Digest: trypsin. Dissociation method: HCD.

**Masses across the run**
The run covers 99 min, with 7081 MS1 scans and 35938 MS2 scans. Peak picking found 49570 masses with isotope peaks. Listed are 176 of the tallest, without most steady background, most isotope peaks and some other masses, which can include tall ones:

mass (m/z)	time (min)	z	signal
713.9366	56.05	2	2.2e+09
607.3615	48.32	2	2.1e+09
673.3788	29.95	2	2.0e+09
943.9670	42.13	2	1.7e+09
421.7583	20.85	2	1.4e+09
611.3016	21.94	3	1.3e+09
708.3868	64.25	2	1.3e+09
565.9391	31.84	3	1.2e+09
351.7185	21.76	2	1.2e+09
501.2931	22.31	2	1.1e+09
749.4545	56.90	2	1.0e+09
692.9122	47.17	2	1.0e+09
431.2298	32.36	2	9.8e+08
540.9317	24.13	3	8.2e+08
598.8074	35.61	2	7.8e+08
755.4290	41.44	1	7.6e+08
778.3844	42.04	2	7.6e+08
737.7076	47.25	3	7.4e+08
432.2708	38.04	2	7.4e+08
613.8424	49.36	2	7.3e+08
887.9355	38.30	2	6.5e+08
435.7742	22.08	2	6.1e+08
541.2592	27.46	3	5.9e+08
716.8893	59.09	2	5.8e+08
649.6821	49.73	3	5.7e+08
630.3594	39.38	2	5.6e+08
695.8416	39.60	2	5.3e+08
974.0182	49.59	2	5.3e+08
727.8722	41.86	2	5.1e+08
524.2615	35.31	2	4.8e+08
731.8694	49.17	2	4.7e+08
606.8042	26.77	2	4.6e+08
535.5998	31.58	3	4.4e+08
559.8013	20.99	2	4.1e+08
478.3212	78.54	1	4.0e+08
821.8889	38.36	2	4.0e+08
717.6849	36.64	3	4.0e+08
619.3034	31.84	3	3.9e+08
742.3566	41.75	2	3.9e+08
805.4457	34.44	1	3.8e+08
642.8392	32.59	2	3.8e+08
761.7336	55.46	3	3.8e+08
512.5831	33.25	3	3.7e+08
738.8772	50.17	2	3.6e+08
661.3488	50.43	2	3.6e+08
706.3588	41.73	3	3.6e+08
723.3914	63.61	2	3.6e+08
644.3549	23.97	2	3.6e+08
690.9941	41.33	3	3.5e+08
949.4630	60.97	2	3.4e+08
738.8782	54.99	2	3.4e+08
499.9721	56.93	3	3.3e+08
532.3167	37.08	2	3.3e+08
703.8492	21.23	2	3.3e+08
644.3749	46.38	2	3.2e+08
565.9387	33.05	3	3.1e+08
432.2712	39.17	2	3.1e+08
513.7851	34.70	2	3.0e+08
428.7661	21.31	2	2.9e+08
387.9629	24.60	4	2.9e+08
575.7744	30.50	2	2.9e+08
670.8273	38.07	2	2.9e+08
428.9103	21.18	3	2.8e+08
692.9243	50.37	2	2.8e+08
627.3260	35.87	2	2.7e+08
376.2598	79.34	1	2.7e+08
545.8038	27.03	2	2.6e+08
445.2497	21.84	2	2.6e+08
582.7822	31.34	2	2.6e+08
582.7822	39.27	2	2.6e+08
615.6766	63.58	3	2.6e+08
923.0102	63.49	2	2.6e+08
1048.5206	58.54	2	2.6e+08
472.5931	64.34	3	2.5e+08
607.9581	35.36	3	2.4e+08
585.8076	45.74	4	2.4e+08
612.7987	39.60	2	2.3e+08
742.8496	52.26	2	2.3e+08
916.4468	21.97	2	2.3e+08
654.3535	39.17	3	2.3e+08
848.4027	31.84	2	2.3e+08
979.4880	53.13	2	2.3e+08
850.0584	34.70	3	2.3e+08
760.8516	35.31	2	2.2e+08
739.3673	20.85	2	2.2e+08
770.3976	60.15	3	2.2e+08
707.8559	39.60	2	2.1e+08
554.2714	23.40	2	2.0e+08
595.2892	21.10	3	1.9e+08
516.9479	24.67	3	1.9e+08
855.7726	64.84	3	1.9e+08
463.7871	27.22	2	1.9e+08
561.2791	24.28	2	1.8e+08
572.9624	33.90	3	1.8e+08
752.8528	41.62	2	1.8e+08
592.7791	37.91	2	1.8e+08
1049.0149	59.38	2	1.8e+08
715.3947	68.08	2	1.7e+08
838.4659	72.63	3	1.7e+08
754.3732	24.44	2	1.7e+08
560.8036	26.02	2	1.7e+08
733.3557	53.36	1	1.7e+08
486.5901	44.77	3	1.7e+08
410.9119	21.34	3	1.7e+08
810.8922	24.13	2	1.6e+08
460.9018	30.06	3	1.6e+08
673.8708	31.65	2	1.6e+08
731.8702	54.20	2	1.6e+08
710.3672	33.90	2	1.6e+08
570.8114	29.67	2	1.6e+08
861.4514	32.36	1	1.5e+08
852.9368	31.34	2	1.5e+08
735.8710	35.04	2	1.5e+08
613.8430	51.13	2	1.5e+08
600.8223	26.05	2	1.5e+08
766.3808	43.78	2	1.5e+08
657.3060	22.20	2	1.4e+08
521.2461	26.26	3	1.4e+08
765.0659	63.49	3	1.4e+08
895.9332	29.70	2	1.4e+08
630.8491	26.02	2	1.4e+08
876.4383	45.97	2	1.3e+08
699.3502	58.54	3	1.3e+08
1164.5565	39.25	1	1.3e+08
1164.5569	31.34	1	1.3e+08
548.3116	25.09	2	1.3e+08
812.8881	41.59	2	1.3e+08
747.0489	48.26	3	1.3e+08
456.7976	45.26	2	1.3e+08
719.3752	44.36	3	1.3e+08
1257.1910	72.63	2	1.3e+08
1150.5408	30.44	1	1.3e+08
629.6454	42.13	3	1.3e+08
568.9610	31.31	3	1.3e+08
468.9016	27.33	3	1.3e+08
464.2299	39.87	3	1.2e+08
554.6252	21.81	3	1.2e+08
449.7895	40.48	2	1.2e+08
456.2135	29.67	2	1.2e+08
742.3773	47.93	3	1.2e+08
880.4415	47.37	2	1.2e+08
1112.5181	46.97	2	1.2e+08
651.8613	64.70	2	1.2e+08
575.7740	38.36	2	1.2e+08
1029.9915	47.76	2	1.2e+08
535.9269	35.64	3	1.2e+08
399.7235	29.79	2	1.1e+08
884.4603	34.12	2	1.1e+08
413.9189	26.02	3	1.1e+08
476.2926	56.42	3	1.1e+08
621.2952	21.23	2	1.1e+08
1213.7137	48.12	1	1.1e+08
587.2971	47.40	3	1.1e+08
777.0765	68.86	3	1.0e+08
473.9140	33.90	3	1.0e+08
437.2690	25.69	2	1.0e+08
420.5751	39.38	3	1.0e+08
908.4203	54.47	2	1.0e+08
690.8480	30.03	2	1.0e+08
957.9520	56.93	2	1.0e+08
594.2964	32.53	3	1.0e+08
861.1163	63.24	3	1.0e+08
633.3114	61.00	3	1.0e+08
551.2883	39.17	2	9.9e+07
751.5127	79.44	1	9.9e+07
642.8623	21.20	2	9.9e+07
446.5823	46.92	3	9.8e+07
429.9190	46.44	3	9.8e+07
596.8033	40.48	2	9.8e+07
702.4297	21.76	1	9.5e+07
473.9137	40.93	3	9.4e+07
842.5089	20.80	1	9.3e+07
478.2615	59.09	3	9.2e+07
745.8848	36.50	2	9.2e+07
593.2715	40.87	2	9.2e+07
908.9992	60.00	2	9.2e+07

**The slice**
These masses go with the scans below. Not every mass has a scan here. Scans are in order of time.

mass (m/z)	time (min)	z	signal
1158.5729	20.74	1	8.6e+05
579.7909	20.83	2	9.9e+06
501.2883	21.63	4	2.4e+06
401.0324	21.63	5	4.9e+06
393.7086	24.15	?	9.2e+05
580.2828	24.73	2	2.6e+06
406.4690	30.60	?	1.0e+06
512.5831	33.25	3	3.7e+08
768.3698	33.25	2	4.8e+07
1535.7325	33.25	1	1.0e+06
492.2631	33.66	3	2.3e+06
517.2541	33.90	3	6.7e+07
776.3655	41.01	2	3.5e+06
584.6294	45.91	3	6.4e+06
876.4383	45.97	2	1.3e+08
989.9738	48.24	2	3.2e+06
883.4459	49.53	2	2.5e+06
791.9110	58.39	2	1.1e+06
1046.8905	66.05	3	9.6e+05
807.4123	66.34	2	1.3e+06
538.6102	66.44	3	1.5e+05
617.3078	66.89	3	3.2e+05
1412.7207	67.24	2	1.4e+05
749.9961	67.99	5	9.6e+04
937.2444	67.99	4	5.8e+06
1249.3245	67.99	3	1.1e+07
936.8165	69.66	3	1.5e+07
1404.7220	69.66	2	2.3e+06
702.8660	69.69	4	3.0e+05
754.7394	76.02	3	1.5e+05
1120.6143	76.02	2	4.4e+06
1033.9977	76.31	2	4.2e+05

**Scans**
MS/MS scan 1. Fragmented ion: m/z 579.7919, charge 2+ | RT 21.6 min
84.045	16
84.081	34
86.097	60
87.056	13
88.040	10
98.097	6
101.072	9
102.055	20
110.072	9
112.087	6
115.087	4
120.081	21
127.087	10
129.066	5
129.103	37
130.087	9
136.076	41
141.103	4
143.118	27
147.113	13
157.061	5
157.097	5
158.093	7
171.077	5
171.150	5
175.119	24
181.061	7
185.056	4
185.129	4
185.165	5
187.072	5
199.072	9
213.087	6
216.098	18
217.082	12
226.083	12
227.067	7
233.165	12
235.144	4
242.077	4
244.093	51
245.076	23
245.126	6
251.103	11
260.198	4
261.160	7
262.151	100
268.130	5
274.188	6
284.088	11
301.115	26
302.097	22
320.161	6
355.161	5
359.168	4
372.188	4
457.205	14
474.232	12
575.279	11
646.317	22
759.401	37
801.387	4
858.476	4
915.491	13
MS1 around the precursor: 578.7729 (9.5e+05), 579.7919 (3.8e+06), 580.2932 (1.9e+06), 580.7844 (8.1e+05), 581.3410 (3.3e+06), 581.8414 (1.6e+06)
Peptide call: NEGVLATPDSR
Estimated probability: 0.99
Ions assigned: 84.045: E-H2O immonium; 86.097: L/I immonium; 87.056: a(1); 88.040: D immonium; 102.055: E immonium; 112.087: R-NH3 immonium; 129.103: int GV-CO; 157.097: int GV; 158.093: y(1)-NH3; 175.119: y(1); 185.129: int LA; 187.072: int EG; 213.087: int PD; 216.098: a(2); 226.083: b(2)-H2O; 227.067: b(2)-NH3; 244.093: b(2); 245.126: y(2)-NH3; 262.151: y(2); 284.088: b(3)-NH3; 301.115: b(3); 359.168: y(3)-H2O; 457.205: y(4)-NH3; 474.232: y(4); 575.279: y(5); 646.317: y(6); 759.401: y(7); 858.476: y(8); 915.491: y(9)

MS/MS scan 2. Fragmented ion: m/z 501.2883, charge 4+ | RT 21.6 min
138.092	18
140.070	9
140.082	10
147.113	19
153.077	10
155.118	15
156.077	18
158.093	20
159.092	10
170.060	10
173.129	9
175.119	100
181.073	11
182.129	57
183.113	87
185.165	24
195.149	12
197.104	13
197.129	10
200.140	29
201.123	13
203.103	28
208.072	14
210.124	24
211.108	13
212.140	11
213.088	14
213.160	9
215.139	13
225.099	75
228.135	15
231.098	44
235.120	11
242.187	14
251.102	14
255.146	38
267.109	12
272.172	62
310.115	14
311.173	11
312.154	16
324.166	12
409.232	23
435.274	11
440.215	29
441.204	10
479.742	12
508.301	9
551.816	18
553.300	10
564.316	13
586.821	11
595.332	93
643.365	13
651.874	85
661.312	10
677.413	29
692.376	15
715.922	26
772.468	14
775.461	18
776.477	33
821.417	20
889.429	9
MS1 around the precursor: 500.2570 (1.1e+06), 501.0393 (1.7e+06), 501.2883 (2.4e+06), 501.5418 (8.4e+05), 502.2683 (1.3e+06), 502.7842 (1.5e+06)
Peptide call: QVTELKLSGNRGPLVHPR via the M+1 peak
Estimated probability: 0.99
Ions assigned: 158.093: y(1)-NH3; 173.129: int VT-CO; 175.119: y(1); 183.113: int VT-H2O; 185.165: int LV-CO; 200.140: a(2); 201.123: int VT; 203.103: int TE-CO; 210.124: b(2)-H2O; 211.108: b(2)-NH3; 213.088: int TE-H2O; 213.160: int LV; 228.135: b(2); 231.098: int TE; 235.120: int HP; 242.187: int LK; 255.146: y(2)-NH3; 272.172: y(2); 311.173: b(3)-H2O; 312.154: b(3)-NH3; 409.232: y(3); 440.215: b(4)-H2O; 508.301: y(4); 551.816: y(10) 2+; 553.300: b(5)-H2O; 586.821: y(11)-NH3 2+; 595.332: y(11) 2+; 643.365: y(12)-NH3 2+; 651.874: y(12) 2+; 715.922: y(13) 2+; 772.468: y(14) 2+; 775.461: y(7)

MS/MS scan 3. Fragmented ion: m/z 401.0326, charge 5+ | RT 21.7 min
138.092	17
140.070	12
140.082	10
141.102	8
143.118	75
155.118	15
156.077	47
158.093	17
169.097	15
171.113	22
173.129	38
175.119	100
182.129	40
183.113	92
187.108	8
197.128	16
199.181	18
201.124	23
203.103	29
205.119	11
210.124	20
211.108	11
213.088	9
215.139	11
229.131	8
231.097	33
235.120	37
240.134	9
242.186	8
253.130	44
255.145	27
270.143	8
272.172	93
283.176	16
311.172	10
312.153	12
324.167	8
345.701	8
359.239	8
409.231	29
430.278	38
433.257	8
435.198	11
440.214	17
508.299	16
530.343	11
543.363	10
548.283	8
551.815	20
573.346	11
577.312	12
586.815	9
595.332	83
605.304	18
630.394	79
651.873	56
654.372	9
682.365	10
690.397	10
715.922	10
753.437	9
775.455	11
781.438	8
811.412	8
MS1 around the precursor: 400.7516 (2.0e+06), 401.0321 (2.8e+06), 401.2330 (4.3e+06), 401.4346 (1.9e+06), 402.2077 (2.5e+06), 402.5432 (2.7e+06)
Peptide call: QVTELKLSGNRGPLVHPR
Estimated probability: 0.99
Ions assigned: 158.093: y(1)-NH3; 175.119: y(1); 205.119: y(3) 2+; 210.124: b(2)-H2O; 211.108: b(2)-NH3; 255.145: y(2)-NH3; 272.172: y(2); 311.172: b(3)-H2O; 312.153: b(3)-NH3; 409.231: y(3); 440.214: b(4)-H2O; 508.299: y(4); 551.815: y(10) 2+; 586.815: y(11)-NH3 2+; 595.332: y(11) 2+; 651.873: y(12) 2+; 715.922: y(13) 2+; 775.455: y(7)

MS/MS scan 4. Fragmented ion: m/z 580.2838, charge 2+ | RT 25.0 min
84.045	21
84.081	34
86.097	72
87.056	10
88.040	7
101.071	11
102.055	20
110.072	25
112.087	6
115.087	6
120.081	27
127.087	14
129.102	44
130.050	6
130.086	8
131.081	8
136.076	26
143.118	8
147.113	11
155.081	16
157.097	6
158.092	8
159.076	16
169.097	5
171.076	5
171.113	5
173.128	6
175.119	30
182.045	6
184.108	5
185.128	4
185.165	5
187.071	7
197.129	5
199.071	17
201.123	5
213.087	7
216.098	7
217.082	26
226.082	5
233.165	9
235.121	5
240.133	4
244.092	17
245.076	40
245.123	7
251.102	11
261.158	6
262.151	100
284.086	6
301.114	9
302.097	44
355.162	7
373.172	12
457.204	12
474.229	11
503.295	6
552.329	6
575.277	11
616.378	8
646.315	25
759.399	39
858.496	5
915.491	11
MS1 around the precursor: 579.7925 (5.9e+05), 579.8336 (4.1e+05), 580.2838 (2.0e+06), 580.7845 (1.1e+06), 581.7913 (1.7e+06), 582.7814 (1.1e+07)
Relative to scan 1, this peptide measures about 0.98 Da heavier. Recurring here: that scan's y(1), y(2), y(4), y(5), y(6), y(7) and y(9). Moved by the same mass: scan 1's b(2) to 245.076, b(3) to 302.097.
Peptide call: N(deam)EGVLATPDSR
Estimated probability: 0.98
Ions assigned: 84.045: E-H2O immonium; 86.097: L/I immonium; 88.040: a(1); 102.055: E immonium; 112.087: R-NH3 immonium; 129.102: int GV-CO; 157.097: int GV; 158.092: y(1)-NH3; 159.076: int EG-CO; 175.119: y(1); 185.128: int LA; 187.071: int EG; 213.087: int PD; 217.082: a(2); 245.076: b(2); 245.123: y(2)-NH3; 262.151: y(2); 284.086: b(3)-H2O; 302.097: b(3); 457.204: y(4)-NH3; 474.229: y(4); 575.277: y(5); 646.315: y(6); 759.399: y(7); 915.491: y(9)

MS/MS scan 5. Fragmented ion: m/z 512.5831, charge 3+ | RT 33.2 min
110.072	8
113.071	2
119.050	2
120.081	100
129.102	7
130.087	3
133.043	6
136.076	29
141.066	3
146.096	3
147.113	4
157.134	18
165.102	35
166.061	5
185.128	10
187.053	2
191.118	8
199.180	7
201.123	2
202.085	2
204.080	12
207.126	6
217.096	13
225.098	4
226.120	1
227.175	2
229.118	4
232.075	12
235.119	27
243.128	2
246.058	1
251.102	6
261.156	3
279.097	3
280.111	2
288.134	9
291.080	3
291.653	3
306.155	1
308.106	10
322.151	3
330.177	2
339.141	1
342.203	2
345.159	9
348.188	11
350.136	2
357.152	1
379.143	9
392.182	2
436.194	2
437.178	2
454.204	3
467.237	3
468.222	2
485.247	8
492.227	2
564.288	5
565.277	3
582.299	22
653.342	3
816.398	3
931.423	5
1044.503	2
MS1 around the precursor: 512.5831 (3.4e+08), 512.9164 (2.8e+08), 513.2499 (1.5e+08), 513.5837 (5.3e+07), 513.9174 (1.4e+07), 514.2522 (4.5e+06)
Peptide call: FC(cam)ALIDYAPHSNK
Estimated probability: 0.99
Ions assigned: 110.072: H immonium; 120.081: F immonium; 129.102: y(1)-H2O; 130.087: y(1)-NH3; 133.043: C(cam) immonium; 136.076: Y immonium; 147.113: y(1); 157.134: int AL-CO; 185.128: int AL; 199.180: int LI-CO; 201.123: int ID-CO; 204.080: int C(cam)A-CO; 225.098: int HS; 227.175: int LI; 229.118: int ID; 232.075: int C(cam)A; 235.119: int PH; 243.128: y(4) 2+; 251.102: int DY-CO; 261.156: y(2); 279.097: int DY; 280.111: a(2); 291.653: y(5) 2+; 306.155: int APH; 308.106: b(2); 322.151: int PHS; 330.177: y(3)-H2O; 339.141: int HSN; 342.203: int LID; 345.159: int C(cam)AL; 348.188: y(3); 350.136: int DYA; 379.143: b(3); 392.182: int IDY; 436.194: int PHSN; 467.237: y(4)-H2O; 468.222: y(4)-NH3; 485.247: y(4); 492.227: b(4); 564.288: y(5)-H2O; 565.277: y(5)-NH3; 582.299: y(5); 653.342: y(6); 816.398: y(7); 931.423: y(8); 1044.503: y(9)

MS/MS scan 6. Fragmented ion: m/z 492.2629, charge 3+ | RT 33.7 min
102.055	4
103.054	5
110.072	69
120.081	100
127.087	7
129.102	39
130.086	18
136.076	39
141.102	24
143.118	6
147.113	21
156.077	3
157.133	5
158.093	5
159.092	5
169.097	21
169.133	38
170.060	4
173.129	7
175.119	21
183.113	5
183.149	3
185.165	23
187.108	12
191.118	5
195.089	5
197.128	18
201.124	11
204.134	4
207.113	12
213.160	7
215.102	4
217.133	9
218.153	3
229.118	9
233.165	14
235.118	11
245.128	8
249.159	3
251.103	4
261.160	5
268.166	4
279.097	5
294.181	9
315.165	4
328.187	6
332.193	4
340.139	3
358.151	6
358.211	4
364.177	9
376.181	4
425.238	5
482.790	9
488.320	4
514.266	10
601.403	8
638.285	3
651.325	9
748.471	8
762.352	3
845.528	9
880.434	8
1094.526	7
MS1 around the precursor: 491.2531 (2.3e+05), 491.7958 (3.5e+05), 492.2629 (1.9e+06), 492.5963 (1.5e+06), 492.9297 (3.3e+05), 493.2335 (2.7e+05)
Peptide call: APVIDVTQHGYFK
Estimated probability: 0.99
Ions assigned: 110.072: H immonium; 120.081: F immonium; 129.102: y(1)-H2O; 130.086: y(1)-NH3; 136.076: Y immonium; 141.102: a(2); 147.113: y(1); 169.097: b(2); 169.133: int PV-CO; 173.129: int VT-CO; 183.113: int VT-H2O; 185.165: int VI-CO; 187.108: int DV-CO; 195.089: int HG; 197.128: int PV; 201.124: int VT; 213.160: int VI; 215.102: int DV; 229.118: int ID; 268.166: b(3); 294.181: y(2); 328.187: int VID; 358.151: int HGY; 425.238: int PVID; 514.266: y(4); 651.325: y(5); 762.352: y(6)-NH3; 880.434: y(7); 1094.526: y(9)

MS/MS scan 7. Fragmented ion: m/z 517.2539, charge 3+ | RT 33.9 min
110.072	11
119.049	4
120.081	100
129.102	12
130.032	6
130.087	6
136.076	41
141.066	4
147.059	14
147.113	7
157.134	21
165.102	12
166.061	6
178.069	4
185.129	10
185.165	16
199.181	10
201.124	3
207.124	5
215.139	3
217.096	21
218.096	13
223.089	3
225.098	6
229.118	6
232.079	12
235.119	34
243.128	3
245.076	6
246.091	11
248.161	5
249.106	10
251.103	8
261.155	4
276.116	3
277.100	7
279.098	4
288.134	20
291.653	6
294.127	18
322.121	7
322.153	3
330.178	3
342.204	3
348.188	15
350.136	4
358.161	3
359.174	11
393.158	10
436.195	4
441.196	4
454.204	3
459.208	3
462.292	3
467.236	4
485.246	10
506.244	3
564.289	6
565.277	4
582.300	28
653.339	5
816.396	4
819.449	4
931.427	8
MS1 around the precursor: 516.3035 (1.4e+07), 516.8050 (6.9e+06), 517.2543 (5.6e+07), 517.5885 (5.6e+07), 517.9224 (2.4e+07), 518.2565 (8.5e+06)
Against scan 5, this peptide measures about 14.01 Da heavier. The peaks in common include that scan's y(3), y(4), y(4) 2+, y(5), y(5) 2+, y(6), y(7) and y(8). Shifted by that mass: that scan's b(2) to 322.121, b(3) to 393.158, b(4) to 506.244.
Peptide call: FC(pam)ALIDYAPHSNK
Estimated probability: 0.75
Ions assigned: 110.072: H immonium; 120.081: F immonium; 129.102: y(1)-H2O; 130.087: y(1)-NH3; 136.076: Y immonium; 147.113: y(1); 157.134: int AL-CO; 185.129: int AL; 201.124: int ID-CO; 207.124: int PH-CO; 218.096: int C(pam)A-CO; 225.098: int HS; 229.118: int ID; 235.119: int PH; 243.128: y(4) 2+; 246.091: int C(pam)A; 251.103: int DY-CO; 261.155: y(2); 279.098: int DY; 291.653: y(5) 2+; 294.127: a(2); 322.121: b(2); 322.153: int PHS; 330.178: y(3)-H2O; 342.204: int LID; 348.188: y(3); 350.136: int DYA; 359.174: int C(pam)AL; 393.158: b(3); 436.195: int PHSN; 467.236: y(4)-H2O; 485.246: y(4); 506.244: b(4); 564.289: y(5)-H2O; 565.277: y(5)-NH3; 582.300: y(5); 653.339: y(6); 816.396: y(7); 931.427: y(8)

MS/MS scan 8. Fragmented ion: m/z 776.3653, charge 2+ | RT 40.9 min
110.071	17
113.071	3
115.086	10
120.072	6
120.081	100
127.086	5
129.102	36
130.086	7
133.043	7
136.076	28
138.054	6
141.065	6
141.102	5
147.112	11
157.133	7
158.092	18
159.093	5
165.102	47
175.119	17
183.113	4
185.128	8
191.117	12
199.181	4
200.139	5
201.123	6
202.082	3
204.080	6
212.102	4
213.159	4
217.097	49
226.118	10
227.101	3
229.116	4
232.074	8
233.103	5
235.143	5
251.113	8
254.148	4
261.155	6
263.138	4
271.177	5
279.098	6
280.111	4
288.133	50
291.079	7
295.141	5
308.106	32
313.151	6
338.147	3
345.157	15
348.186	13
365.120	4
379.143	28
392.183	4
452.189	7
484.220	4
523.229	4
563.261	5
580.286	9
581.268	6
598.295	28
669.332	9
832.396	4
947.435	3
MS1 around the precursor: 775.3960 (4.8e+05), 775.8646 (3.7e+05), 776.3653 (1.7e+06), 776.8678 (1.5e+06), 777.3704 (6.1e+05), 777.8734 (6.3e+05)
Peptide call: FC(cam)ALIDYAPH(ox)SNK
Estimated probability: 0.40
Also possible: FC(cam)ALIDYAP(ox)HSNK, 0.35
The site of the modification is ambiguous.
Ions assigned (first sequence): 110.071: H immonium; 120.081: F immonium; 129.102: y(1)-H2O; 130.086: y(1)-NH3; 133.043: C(cam) immonium; 136.076: Y immonium; 147.112: y(1); 157.133: int AL-CO; 185.128: int AL; 201.123: int ID-CO; 202.082: int SN; 204.080: int C(cam)A-CO; 229.116: int ID; 232.074: int C(cam)A; 251.113: int PH(ox); 261.155: y(2); 279.098: int DY; 280.111: a(2); 308.106: b(2); 338.147: int PH(ox)S; 345.157: int C(cam)AL; 348.186: y(3); 379.143: b(3); 392.183: int IDY; 452.189: int PH(ox)SN; 484.220: y(4)-NH3; 580.286: y(5)-H2O; 581.268: y(5)-NH3; 598.295: y(5); 669.332: y(6); 832.396: y(7); 947.435: y(8)

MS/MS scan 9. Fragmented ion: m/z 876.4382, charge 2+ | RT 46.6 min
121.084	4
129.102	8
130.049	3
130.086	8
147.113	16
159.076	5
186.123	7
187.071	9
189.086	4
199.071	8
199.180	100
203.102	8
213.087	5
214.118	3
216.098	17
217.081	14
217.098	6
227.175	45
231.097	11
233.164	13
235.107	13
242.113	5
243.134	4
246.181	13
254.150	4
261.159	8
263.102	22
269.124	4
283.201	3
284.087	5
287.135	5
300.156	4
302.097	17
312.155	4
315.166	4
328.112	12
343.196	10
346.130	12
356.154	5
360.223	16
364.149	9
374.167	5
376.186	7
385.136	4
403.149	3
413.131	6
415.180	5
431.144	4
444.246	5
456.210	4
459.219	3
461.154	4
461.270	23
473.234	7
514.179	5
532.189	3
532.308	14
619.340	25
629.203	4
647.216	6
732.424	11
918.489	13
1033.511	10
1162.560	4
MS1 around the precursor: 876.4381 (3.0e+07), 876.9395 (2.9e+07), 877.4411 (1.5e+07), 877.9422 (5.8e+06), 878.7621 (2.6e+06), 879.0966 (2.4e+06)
Peptide call: ILFDTEDGEISATNVK
Estimated probability: 0.99
Ions assigned: 129.102: y(1)-H2O; 130.086: y(1)-NH3; 147.113: y(1); 159.076: int SA; 186.123: int NV-CO; 187.071: int GE; 189.086: int DT-CO; 199.071: int DT-H2O; 199.180: a(2); 203.102: int TE-CO; 213.087: int TE-H2O; 214.118: int NV; 216.098: int TN; 217.081: int DT; 227.175: b(2); 231.097: int TE; 233.164: int LF-CO; 235.107: int FD-CO; 243.134: int EI; 246.181: y(2); 261.159: int LF; 263.102: int FD; 269.124: int ATN-H2O; 284.087: int EDG-H2O; 287.135: int ATN; 300.156: int GEI; 302.097: int EDG; 315.166: int TNV; 343.196: y(3)-NH3; 360.223: y(3); 364.149: int FDT; 374.167: int SATN; 376.186: int LFD; 415.180: int DGEI; 444.246: y(4)-NH3; 461.154: int DTED; 461.270: y(4); 532.308: y(5); 619.340: y(6); 732.424: y(7); 918.489: y(9); 1033.511: y(10); 1162.560: y(11)

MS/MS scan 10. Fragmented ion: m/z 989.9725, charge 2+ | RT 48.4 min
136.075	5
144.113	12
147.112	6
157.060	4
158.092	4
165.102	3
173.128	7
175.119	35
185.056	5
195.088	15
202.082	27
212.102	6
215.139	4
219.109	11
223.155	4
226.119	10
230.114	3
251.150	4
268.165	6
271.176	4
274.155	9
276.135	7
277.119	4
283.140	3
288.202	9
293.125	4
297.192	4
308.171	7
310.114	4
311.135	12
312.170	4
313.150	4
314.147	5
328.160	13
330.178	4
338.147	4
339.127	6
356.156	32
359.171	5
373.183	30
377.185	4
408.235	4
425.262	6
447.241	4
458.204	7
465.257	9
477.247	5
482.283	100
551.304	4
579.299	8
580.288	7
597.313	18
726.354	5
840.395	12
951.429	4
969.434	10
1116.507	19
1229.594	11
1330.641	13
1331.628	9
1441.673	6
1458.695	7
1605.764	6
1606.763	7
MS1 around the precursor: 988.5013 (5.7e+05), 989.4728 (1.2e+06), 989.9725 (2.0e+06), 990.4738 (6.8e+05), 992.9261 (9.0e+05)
Peptide call: SNRFQTLYENEN(deam)GHIR
Estimated probability: 0.99
Ions assigned: 136.075: Y immonium; 158.092: y(1)-NH3; 175.119: y(1); 185.056: b(2)-NH3; 195.088: int GH; 202.082: b(2); 212.102: int QT-H2O; 215.139: int TL; 223.155: int HI-CO; 230.114: int QT; 251.150: int HI; 271.176: y(2)-NH3; 276.135: int FQ; 288.202: y(2); 308.171: int GHI; 310.114: int N(deam)GH; 359.171: int FQT-H2O; 377.185: int FQT; 408.235: y(3)-NH3; 425.262: y(3); 465.257: y(4)-NH3; 482.283: y(4); 580.288: y(5)-NH3; 597.313: y(5); 726.354: y(6); 840.395: y(7); 951.429: y(8)-H2O; 969.434: y(8)

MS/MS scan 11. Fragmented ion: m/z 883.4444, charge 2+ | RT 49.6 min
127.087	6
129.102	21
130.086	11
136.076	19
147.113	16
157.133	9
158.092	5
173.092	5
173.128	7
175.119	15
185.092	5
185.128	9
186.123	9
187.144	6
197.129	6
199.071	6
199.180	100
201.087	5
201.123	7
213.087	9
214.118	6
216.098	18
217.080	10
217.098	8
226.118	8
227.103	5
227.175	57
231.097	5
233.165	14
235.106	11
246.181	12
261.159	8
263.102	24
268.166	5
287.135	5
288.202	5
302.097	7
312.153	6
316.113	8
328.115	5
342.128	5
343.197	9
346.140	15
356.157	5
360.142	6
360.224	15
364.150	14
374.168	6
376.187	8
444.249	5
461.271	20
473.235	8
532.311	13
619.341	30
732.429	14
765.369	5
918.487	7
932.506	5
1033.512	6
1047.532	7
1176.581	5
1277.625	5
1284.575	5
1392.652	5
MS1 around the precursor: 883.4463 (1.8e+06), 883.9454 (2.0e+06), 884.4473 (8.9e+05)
Peptide call: not identified

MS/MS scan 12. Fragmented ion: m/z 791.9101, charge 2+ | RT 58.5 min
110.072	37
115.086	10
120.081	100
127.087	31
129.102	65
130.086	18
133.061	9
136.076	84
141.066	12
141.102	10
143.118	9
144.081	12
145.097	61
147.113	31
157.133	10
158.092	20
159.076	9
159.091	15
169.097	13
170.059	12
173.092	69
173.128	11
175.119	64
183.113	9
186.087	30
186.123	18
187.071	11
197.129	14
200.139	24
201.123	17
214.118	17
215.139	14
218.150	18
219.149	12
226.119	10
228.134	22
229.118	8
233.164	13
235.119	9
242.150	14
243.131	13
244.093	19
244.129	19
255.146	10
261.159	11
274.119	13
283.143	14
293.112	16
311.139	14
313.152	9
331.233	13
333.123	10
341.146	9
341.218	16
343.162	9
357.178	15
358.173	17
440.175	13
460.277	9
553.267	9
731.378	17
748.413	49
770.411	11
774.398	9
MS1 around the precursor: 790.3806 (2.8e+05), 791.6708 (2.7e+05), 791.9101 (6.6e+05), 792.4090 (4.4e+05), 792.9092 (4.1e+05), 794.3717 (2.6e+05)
Peptide call: TAANVNEIFYEIAK
Estimated probability: 0.99
Ions assigned: 120.081: F immonium; 129.102: y(1)-H2O; 130.086: y(1)-NH3; 136.076: Y immonium; 145.097: a(2); 147.113: y(1); 173.092: b(2); 200.139: y(2)-H2O; 201.123: y(2)-NH3; 218.150: y(2); 226.119: b(3)-H2O; 244.129: b(3); 331.233: y(3); 341.146: b(4)-NH3; 343.162: int VNE; 357.178: int NEI; 358.173: b(4); 460.277: y(4); 553.267: int EIFY; 770.411: y(6)

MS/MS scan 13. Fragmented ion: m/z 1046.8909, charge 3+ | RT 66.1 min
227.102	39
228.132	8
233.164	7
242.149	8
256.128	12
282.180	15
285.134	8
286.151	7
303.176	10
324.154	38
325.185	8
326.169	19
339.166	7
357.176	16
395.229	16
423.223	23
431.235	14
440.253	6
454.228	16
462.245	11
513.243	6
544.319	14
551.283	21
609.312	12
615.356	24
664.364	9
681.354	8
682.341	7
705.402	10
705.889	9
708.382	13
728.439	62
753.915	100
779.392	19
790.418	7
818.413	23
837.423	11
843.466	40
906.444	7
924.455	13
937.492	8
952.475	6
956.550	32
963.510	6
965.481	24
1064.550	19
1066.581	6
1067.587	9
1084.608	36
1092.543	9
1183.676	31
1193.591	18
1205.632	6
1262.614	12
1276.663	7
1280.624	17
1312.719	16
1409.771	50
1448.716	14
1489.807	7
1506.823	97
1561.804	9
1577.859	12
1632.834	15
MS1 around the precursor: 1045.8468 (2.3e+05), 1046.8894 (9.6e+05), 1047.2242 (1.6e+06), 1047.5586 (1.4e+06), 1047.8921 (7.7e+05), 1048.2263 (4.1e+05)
Peptide call: LAGDPNLHFVESPALAPPEVQIDIALQQR
Estimated probability: 0.50
Also possible: LAGDPNLHFVESPALAPPEVQIDLALQQR, 0.50
The I/L forms fit the peaks equally well.
Ions assigned (first sequence): 227.102: int PE; 228.132: int NL; 242.149: b(3); 256.128: int SPA; 282.180: int PAL; 285.134: int HF; 286.151: y(2)-NH3; 303.176: y(2); 324.154: int PPE; 325.185: int PNL; 326.169: int PEV; 339.166: b(4)-H2O; 357.176: b(4); 423.223: int PPEV; 431.235: y(3); 454.228: b(5); 462.245: int PNLH; 513.243: int HFVE; 544.319: y(4); 551.283: int PPEVQ; 609.312: int PNLHF; 615.356: y(5); 664.364: int PPEVQI; 681.354: b(7); 682.341: int PEVQID; 708.382: int PNLHFV; 728.439: y(6); 753.915: y(13) 2+; 790.418: a(8); 818.413: b(8); 843.466: y(7); 937.492: a(9); 956.550: y(8); 965.481: b(9); 1064.550: b(10); 1067.587: y(9)-NH3; 1084.608: y(9); 1183.676: y(10); 1193.591: b(11); 1262.614: b(12)-H2O; 1280.624: b(12); 1312.719: y(11); 1409.771: y(12); 1448.716: b(14); 1489.807: y(13)-NH3; 1506.823: y(13); 1561.804: b(15); 1577.859: y(14); 1632.834: b(16)

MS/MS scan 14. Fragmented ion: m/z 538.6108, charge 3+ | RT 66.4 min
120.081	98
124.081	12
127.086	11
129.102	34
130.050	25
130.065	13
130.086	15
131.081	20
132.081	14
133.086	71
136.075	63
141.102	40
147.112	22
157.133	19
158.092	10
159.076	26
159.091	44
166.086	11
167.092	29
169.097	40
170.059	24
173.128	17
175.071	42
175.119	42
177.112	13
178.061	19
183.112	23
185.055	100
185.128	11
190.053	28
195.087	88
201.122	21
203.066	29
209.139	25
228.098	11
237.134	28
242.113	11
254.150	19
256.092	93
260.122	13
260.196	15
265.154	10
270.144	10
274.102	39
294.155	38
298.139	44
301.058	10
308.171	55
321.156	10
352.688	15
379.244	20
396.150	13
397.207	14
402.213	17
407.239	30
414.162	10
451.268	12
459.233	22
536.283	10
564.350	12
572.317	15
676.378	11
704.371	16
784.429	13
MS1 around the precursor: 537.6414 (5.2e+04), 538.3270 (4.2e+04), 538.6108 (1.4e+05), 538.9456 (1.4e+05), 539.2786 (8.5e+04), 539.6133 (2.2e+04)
Peptide call: DSAISATPAEVLGHVF
Estimated probability: 0.90
Ions assigned: 120.081: F immonium; 166.086: y(1); 175.071: a(2); 185.055: b(2)-H2O; 203.066: b(2); 242.113: int SAT-H2O; 256.092: b(3)-H2O; 260.122: int SAT; 265.154: y(2); 270.144: int ATP; 274.102: b(3); 294.155: int GHV; 298.139: int PAE; 308.171: int LGH; 397.207: int PAEV; 402.213: y(3); 407.239: int VLGH; 459.233: y(4); 572.317: y(5)

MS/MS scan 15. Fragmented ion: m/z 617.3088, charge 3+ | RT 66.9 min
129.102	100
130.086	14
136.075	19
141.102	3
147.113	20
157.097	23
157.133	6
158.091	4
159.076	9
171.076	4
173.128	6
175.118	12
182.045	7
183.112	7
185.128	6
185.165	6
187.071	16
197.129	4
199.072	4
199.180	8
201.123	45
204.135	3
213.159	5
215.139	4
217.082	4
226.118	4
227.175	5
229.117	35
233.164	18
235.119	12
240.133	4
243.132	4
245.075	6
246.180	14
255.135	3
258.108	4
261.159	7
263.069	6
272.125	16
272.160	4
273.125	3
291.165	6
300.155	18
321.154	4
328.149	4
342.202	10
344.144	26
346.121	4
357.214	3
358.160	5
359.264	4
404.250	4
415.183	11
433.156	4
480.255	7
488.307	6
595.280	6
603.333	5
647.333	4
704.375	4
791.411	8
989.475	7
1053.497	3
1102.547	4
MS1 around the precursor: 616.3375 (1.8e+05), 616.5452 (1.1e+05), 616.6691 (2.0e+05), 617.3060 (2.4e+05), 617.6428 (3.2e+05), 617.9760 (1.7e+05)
Peptide call: none found

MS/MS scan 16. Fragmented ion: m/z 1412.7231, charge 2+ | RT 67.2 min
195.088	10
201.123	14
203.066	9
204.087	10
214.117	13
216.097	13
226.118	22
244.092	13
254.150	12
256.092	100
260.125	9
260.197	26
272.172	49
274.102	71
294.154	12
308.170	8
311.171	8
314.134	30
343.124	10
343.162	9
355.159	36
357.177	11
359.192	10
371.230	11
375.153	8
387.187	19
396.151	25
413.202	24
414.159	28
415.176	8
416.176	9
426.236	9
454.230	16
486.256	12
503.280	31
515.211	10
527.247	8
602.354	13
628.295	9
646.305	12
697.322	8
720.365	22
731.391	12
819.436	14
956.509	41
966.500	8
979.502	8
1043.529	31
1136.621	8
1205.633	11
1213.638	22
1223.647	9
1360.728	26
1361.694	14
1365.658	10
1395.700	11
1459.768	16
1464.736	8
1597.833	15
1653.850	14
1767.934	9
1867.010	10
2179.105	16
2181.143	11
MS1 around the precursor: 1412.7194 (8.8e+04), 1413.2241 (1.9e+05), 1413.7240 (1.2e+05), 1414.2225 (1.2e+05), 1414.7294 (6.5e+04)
Peptide call: DSAISATP(ox)AEVLGHVFGLSPQEVNELK
Estimated probability: 0.65
Ions assigned: 195.088: int GH; 201.123: int IS; 203.066: b(2); 214.117: int VN; 216.097: int NE-CO; 226.118: int PQ; 244.092: int NE; 256.092: b(3)-H2O; 260.125: int SAT; 260.197: y(2); 274.102: b(3); 294.154: int GHV; 308.170: int LGH; 314.134: int P(ox)AE; 343.162: int EVN; 355.159: int PQE; 357.177: int QEV; 359.192: a(4); 371.230: y(3)-H2O; 387.187: b(4); 413.202: int P(ox)AEV; 426.236: int LSPQ; 454.230: int PQEV; 486.256: y(4)-NH3; 503.280: y(4); 527.247: b(6)-H2O; 602.354: y(5); 628.295: b(7)-H2O; 646.305: b(7); 731.391: y(6); 956.509: y(8); 1043.529: y(9); 1213.638: y(11); 1360.728: y(12); 1365.658: b(14); 1459.768: y(13); 1464.736: b(15); 1653.850: y(15); 2179.105: y(20)

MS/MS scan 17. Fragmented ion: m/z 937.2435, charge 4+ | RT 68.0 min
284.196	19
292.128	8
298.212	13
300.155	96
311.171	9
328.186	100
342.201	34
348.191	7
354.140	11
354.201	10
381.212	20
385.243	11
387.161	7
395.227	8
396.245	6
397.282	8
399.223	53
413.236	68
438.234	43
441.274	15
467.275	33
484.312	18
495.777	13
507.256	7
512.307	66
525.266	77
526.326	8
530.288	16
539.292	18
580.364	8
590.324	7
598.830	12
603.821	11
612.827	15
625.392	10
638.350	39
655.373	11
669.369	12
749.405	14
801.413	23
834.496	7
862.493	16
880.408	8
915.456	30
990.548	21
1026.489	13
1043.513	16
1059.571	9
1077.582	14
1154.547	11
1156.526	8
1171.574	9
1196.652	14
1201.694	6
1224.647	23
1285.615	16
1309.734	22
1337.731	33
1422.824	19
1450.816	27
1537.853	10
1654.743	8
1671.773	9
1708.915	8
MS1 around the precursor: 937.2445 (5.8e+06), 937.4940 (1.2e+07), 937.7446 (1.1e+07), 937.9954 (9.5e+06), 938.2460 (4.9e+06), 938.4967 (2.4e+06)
Peptide call: VLDLAIPVNRPGQLQSFLLSGNQNQQNYLSGFSK
Estimated probability: 0.90
Ions assigned: 292.128: int SGF; 298.212: int LAI; 300.155: int DLA; 311.171: int PVN; 328.186: b(3); 342.201: int LDL; 348.191: int SFL; 381.212: y(3); 387.161: int SGNQ; 413.236: int LDLA; 438.234: y(4); 441.274: b(4); 467.275: int PVNR; 484.312: a(5); 507.256: y(5)-H2O; 512.307: b(5); 525.266: y(5); 625.392: b(6); 638.350: y(6); 801.413: y(7); 915.456: y(8); 1026.489: y(9)-NH3; 1043.513: y(9); 1154.547: y(10)-NH3; 1171.574: y(10); 1285.615: y(11); 1654.743: y(15)-NH3; 1671.773: y(15)

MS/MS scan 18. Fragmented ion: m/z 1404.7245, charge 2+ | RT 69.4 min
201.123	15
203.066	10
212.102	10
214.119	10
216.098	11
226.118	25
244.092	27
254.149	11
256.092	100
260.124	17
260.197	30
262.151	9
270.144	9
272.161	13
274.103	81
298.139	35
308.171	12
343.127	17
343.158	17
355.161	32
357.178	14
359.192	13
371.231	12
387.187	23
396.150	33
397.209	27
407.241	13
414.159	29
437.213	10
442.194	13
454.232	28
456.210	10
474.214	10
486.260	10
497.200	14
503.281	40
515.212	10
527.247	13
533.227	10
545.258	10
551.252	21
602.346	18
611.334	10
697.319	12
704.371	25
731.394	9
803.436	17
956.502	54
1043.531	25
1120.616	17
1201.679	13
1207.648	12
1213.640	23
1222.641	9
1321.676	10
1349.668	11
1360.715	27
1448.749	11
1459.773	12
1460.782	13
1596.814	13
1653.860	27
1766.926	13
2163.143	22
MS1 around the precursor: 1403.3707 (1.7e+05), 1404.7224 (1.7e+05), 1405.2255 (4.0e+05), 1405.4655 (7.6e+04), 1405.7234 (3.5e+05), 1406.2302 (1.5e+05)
Compared with scan 14, this peptide measures about 1194.62 Da heavier. Recurring here: that scan's b(2) and b(3). Moved by the same mass: that scan's y(1) to 1360.715 (y(12) here), y(2) to 1459.773 (y(13) here), y(3) to 1596.814 (y(14) here), y(4) to 1653.860 (y(15) here), y(5) to 1766.926 (y(16) here).
Peptide call: DSAISATPAEVLGHVFGLSPQEVNELK
Estimated probability: 0.99
Ions assigned: 201.123: int IS; 203.066: b(2); 214.119: int VN; 216.098: int NE-CO; 226.118: int PQ; 244.092: int NE; 254.149: int SAI-H2O; 256.092: b(3)-H2O; 260.124: int SAT; 260.197: y(2); 270.144: int ATP; 272.161: int SAI; 274.103: b(3); 298.139: int PAE; 308.171: int LGH; 343.158: int EVN; 355.161: int PQE; 357.178: int QEV; 359.192: a(4); 371.231: y(3)-H2O; 387.187: b(4); 397.209: int PAEV; 407.241: int VLGH; 442.194: int SPQE; 454.232: int PQEV; 456.210: b(5)-H2O; 474.214: b(5); 486.260: y(4)-NH3; 503.281: y(4); 527.247: b(6)-H2O; 545.258: b(6); 602.346: y(5); 697.319: int PQEVNE; 731.394: y(6); 956.502: y(8); 1043.531: y(9); 1213.640: y(11); 1321.676: a(14); 1349.668: b(14); 1360.715: y(12); 1448.749: b(15); 1459.773: y(13); 1460.782: y(13) M+1; 1596.814: y(14); 1653.860: y(15); 1766.926: y(16); 2163.143: y(20)

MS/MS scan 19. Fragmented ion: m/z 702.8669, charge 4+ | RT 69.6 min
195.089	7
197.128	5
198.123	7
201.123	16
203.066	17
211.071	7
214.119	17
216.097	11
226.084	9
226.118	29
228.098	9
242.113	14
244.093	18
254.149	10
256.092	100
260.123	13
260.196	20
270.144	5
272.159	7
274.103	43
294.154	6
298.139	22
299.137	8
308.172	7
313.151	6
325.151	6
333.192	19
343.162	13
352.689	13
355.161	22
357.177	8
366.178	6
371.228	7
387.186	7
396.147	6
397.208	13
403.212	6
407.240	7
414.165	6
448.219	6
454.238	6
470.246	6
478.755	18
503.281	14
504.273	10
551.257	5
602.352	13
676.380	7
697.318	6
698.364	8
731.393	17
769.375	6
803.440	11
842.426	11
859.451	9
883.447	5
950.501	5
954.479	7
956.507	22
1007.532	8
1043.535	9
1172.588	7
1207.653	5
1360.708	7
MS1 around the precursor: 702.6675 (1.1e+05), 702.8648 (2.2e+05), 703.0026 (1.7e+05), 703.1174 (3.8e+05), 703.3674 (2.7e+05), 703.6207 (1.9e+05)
The same neutral mass as scan 18, at another charge and at about the same time. The peaks in common include that scan's b(4), y(2), y(4), y(5), y(6), y(8), y(9) and y(12).
Peptide call: DSAISATPAEVLGHVFGLSPQEVNELK
Estimated probability: 0.90
Ions assigned: 195.089: int GH; 198.123: int PQ-CO; 201.123: int IS; 203.066: b(2); 214.119: int VN; 216.097: int NE-CO; 226.084: int NE-H2O; 226.118: int PQ; 242.113: int SAT-H2O; 244.093: int NE; 254.149: int SAI-H2O; 256.092: b(3)-H2O; 260.123: int SAT; 260.196: y(2); 270.144: int ATP; 272.159: int SAI; 274.103: b(3); 294.154: int GHV; 298.139: int PAE; 308.172: int LGH; 313.151: int SPQ; 325.151: int EVN-H2O; 343.162: int EVN; 355.161: int PQE; 357.177: int QEV; 371.228: y(3)-H2O; 387.186: b(4); 397.208: int PAEV; 407.240: int VLGH; 470.246: y(8)-NH3 2+; 478.755: y(8) 2+; 503.281: y(4); 602.352: y(5); 697.318: int PQEVNE; 698.364: precursor-H2O 4+; 731.393: y(6); 842.426: y(7)-NH3; 859.451: y(7); 956.507: y(8); 1043.535: y(9); 1360.708: y(12)

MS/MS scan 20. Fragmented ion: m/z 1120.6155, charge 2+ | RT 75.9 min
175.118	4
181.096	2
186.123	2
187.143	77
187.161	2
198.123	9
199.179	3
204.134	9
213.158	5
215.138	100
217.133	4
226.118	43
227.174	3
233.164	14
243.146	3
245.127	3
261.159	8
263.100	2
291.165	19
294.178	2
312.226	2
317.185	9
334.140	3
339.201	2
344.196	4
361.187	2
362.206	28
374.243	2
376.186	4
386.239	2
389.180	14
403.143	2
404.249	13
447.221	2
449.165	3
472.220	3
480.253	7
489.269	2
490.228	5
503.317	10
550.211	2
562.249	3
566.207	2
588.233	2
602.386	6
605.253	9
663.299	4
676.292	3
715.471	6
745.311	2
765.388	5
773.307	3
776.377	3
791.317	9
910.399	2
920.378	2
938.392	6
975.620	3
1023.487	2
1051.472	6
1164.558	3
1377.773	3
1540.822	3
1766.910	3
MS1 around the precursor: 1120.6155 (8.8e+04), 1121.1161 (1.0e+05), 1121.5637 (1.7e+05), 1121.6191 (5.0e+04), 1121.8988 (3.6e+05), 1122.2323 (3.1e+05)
Peptide call: TLFLPQYTDADFILVVLSGK
Estimated probability: 0.50
Also possible: TIFLPQYTDADFILVVLSGK, 0.50
The I/L forms fit the peaks equally well.
Ions assigned (first sequence): 186.123: y(2)-H2O; 187.143: a(2); 198.123: int PQ-CO; 199.179: int IL-CO; 204.134: y(2); 213.158: int LV; 215.138: b(2); 226.118: int PQ; 227.174: int IL; 233.164: int LF-CO; 261.159: int LF; 263.100: int DF; 291.165: y(3); 312.226: int LVV; 334.140: int ADF; 339.201: int LPQ; 344.196: b(3)-H2O; 362.206: b(3); 374.243: int LFL; 376.186: int DFI; 386.239: y(4)-H2O; 389.180: int PQY; 403.143: int TDAD; 404.249: y(4); 447.221: int ADFI; 449.165: int DADF; 489.269: int DFIL; 490.228: int PQYT; 503.317: y(5); 602.386: y(6); 605.253: int PQYTD; 676.292: int PQYTDA; 715.471: y(7); 975.620: y(9); 1540.822: y(14)

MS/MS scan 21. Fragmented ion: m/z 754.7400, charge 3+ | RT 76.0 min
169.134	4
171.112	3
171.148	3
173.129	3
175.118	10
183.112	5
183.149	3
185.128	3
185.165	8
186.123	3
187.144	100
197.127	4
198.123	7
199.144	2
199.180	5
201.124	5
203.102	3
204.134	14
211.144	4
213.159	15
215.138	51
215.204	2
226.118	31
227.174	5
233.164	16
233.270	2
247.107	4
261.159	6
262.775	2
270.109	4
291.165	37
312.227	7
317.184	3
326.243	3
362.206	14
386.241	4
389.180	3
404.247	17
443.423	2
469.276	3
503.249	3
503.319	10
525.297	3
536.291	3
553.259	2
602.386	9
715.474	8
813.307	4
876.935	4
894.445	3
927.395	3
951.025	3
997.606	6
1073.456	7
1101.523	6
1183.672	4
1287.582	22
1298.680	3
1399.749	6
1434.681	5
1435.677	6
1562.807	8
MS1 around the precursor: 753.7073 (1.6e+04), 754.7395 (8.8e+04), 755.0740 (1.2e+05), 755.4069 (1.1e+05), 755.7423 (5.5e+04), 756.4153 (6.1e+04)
Peptide call: TLFLPQYTDADFILVVLSGK and a sodium ion in place of a proton (+21.982 Da), position not fixed by the fragments
Estimated probability: 0.45
Also possible: TIFLPQYTDADFILVVLSGK and a sodium ion in place of a proton (+21.982 Da), position not fixed by the fragments, 0.45
The I/L forms fit the peaks equally well.
Ions assigned (first sequence): 171.148: int VV-CO; 173.129: int LS-CO; 183.112: int LS-H2O; 183.149: int LP-CO; 185.165: int LV-CO; 186.123: y(2)-H2O; 187.144: a(2); 197.127: b(2)-H2O; 198.123: int PQ-CO; 199.144: int VV; 199.180: int IL-CO; 201.124: int LS; 204.134: y(2); 211.144: int LP; 213.159: int LV; 215.138: b(2); 226.118: int PQ; 227.174: int IL; 233.164: int LF-CO; 261.159: int LF; 291.165: y(3); 312.227: int LVV; 326.243: int ILV; 362.206: b(3); 386.241: y(4)-H2O; 389.180: int PQY; 404.247: y(4); 503.319: y(5); 602.386: y(6); 715.474: y(7); 1183.672: y(11); 1287.582: b(11); 1298.680: y(12); 1399.749: y(13); 1562.807: y(14)

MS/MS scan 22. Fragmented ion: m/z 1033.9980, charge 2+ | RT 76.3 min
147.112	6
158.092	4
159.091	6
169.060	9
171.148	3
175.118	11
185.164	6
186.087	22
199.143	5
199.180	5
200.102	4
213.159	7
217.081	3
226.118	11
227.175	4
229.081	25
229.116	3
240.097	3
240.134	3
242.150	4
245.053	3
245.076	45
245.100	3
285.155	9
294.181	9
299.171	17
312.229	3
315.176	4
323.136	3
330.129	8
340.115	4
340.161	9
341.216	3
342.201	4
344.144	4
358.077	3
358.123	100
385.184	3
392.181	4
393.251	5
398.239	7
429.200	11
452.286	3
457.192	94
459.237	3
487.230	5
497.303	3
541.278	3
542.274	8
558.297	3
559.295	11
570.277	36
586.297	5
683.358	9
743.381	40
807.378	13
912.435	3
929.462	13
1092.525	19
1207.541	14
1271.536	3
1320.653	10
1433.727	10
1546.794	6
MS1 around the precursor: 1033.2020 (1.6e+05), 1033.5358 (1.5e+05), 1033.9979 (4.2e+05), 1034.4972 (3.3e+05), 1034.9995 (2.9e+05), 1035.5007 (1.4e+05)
Peptide call: (ac)-ADEVILLDYWPSPFGM(ox)R
Estimated probability: 0.98
Ions assigned: 158.092: y(1)-NH3; 159.091: W immonium; 175.118: y(1); 185.164: int VI-CO; 199.180: int IL-CO; 213.159: int VI; 217.081: int DE-CO; 227.175: int IL; 229.081: b(2); 229.116: int EV; 245.076: int DE; 315.176: y(3)-CH4SO; 330.129: a(3); 340.115: b(3)-H2O; 342.201: int EVI; 344.144: int DEV; 358.123: b(3); 392.181: int LDY; 429.200: a(4); 457.192: b(4); 559.295: y(5)-CH4SO; 570.277: b(5); 683.358: b(6); 743.381: y(7)-CH4SO; 807.378: y(7); 929.462: y(8)-CH4SO; 1092.525: y(9)-CH4SO; 1207.541: y(10)-CH4SO; 1271.536: y(10); 1546.794: y(13)-CH4SO

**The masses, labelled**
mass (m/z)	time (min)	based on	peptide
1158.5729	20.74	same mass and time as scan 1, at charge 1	NEGVLATPDSR
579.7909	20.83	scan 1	NEGVLATPDSR
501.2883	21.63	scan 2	QVTELKLSGNRGPLVHPR via the M+1 peak
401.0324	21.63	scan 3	QVTELKLSGNRGPLVHPR
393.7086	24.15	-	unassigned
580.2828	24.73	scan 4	N(deam)EGVLATPDSR
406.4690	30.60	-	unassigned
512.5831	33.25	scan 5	FC(cam)ALIDYAPHSNK
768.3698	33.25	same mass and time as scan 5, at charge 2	FC(cam)ALIDYAPHSNK
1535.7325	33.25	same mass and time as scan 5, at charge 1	FC(cam)ALIDYAPHSNK
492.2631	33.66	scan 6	APVIDVTQHGYFK
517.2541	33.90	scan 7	FC(pam)ALIDYAPHSNK (uncertain)
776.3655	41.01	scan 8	FC(cam)ALIDYAPH(ox)SNK (only a guess)
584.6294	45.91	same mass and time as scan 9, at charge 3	ILFDTEDGEISATNVK
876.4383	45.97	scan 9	ILFDTEDGEISATNVK
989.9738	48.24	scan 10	SNRFQTLYENEN(deam)GHIR
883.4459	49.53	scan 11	unassigned
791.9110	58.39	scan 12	TAANVNEIFYEIAK
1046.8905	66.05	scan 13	LAGDPNLHFVESPALAPPEVQIDIALQQR (I or L uncertain)
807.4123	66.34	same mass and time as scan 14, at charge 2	DSAISATPAEVLGHVF
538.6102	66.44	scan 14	DSAISATPAEVLGHVF
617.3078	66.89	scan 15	unassigned
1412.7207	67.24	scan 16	DSAISATP(ox)AEVLGHVFGLSPQEVNELK (uncertain)
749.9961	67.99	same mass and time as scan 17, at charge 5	VLDLAIPVNRPGQLQSFLLSGNQNQQNYLSGFSK
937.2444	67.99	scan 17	VLDLAIPVNRPGQLQSFLLSGNQNQQNYLSGFSK
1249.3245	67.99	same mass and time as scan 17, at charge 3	VLDLAIPVNRPGQLQSFLLSGNQNQQNYLSGFSK
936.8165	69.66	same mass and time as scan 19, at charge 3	DSAISATPAEVLGHVFGLSPQEVNELK
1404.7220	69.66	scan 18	DSAISATPAEVLGHVFGLSPQEVNELK
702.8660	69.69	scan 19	DSAISATPAEVLGHVFGLSPQEVNELK
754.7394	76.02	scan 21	TLFLPQYTDADFILVVLSGK + a sodium ion in place of a proton (+21.982 Da) (site open) (I or L uncertain)
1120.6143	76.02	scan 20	TLFLPQYTDADFILVVLSGK (I or L uncertain)
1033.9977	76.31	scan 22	(ac)-ADEVILLDYWPSPFGM(ox)R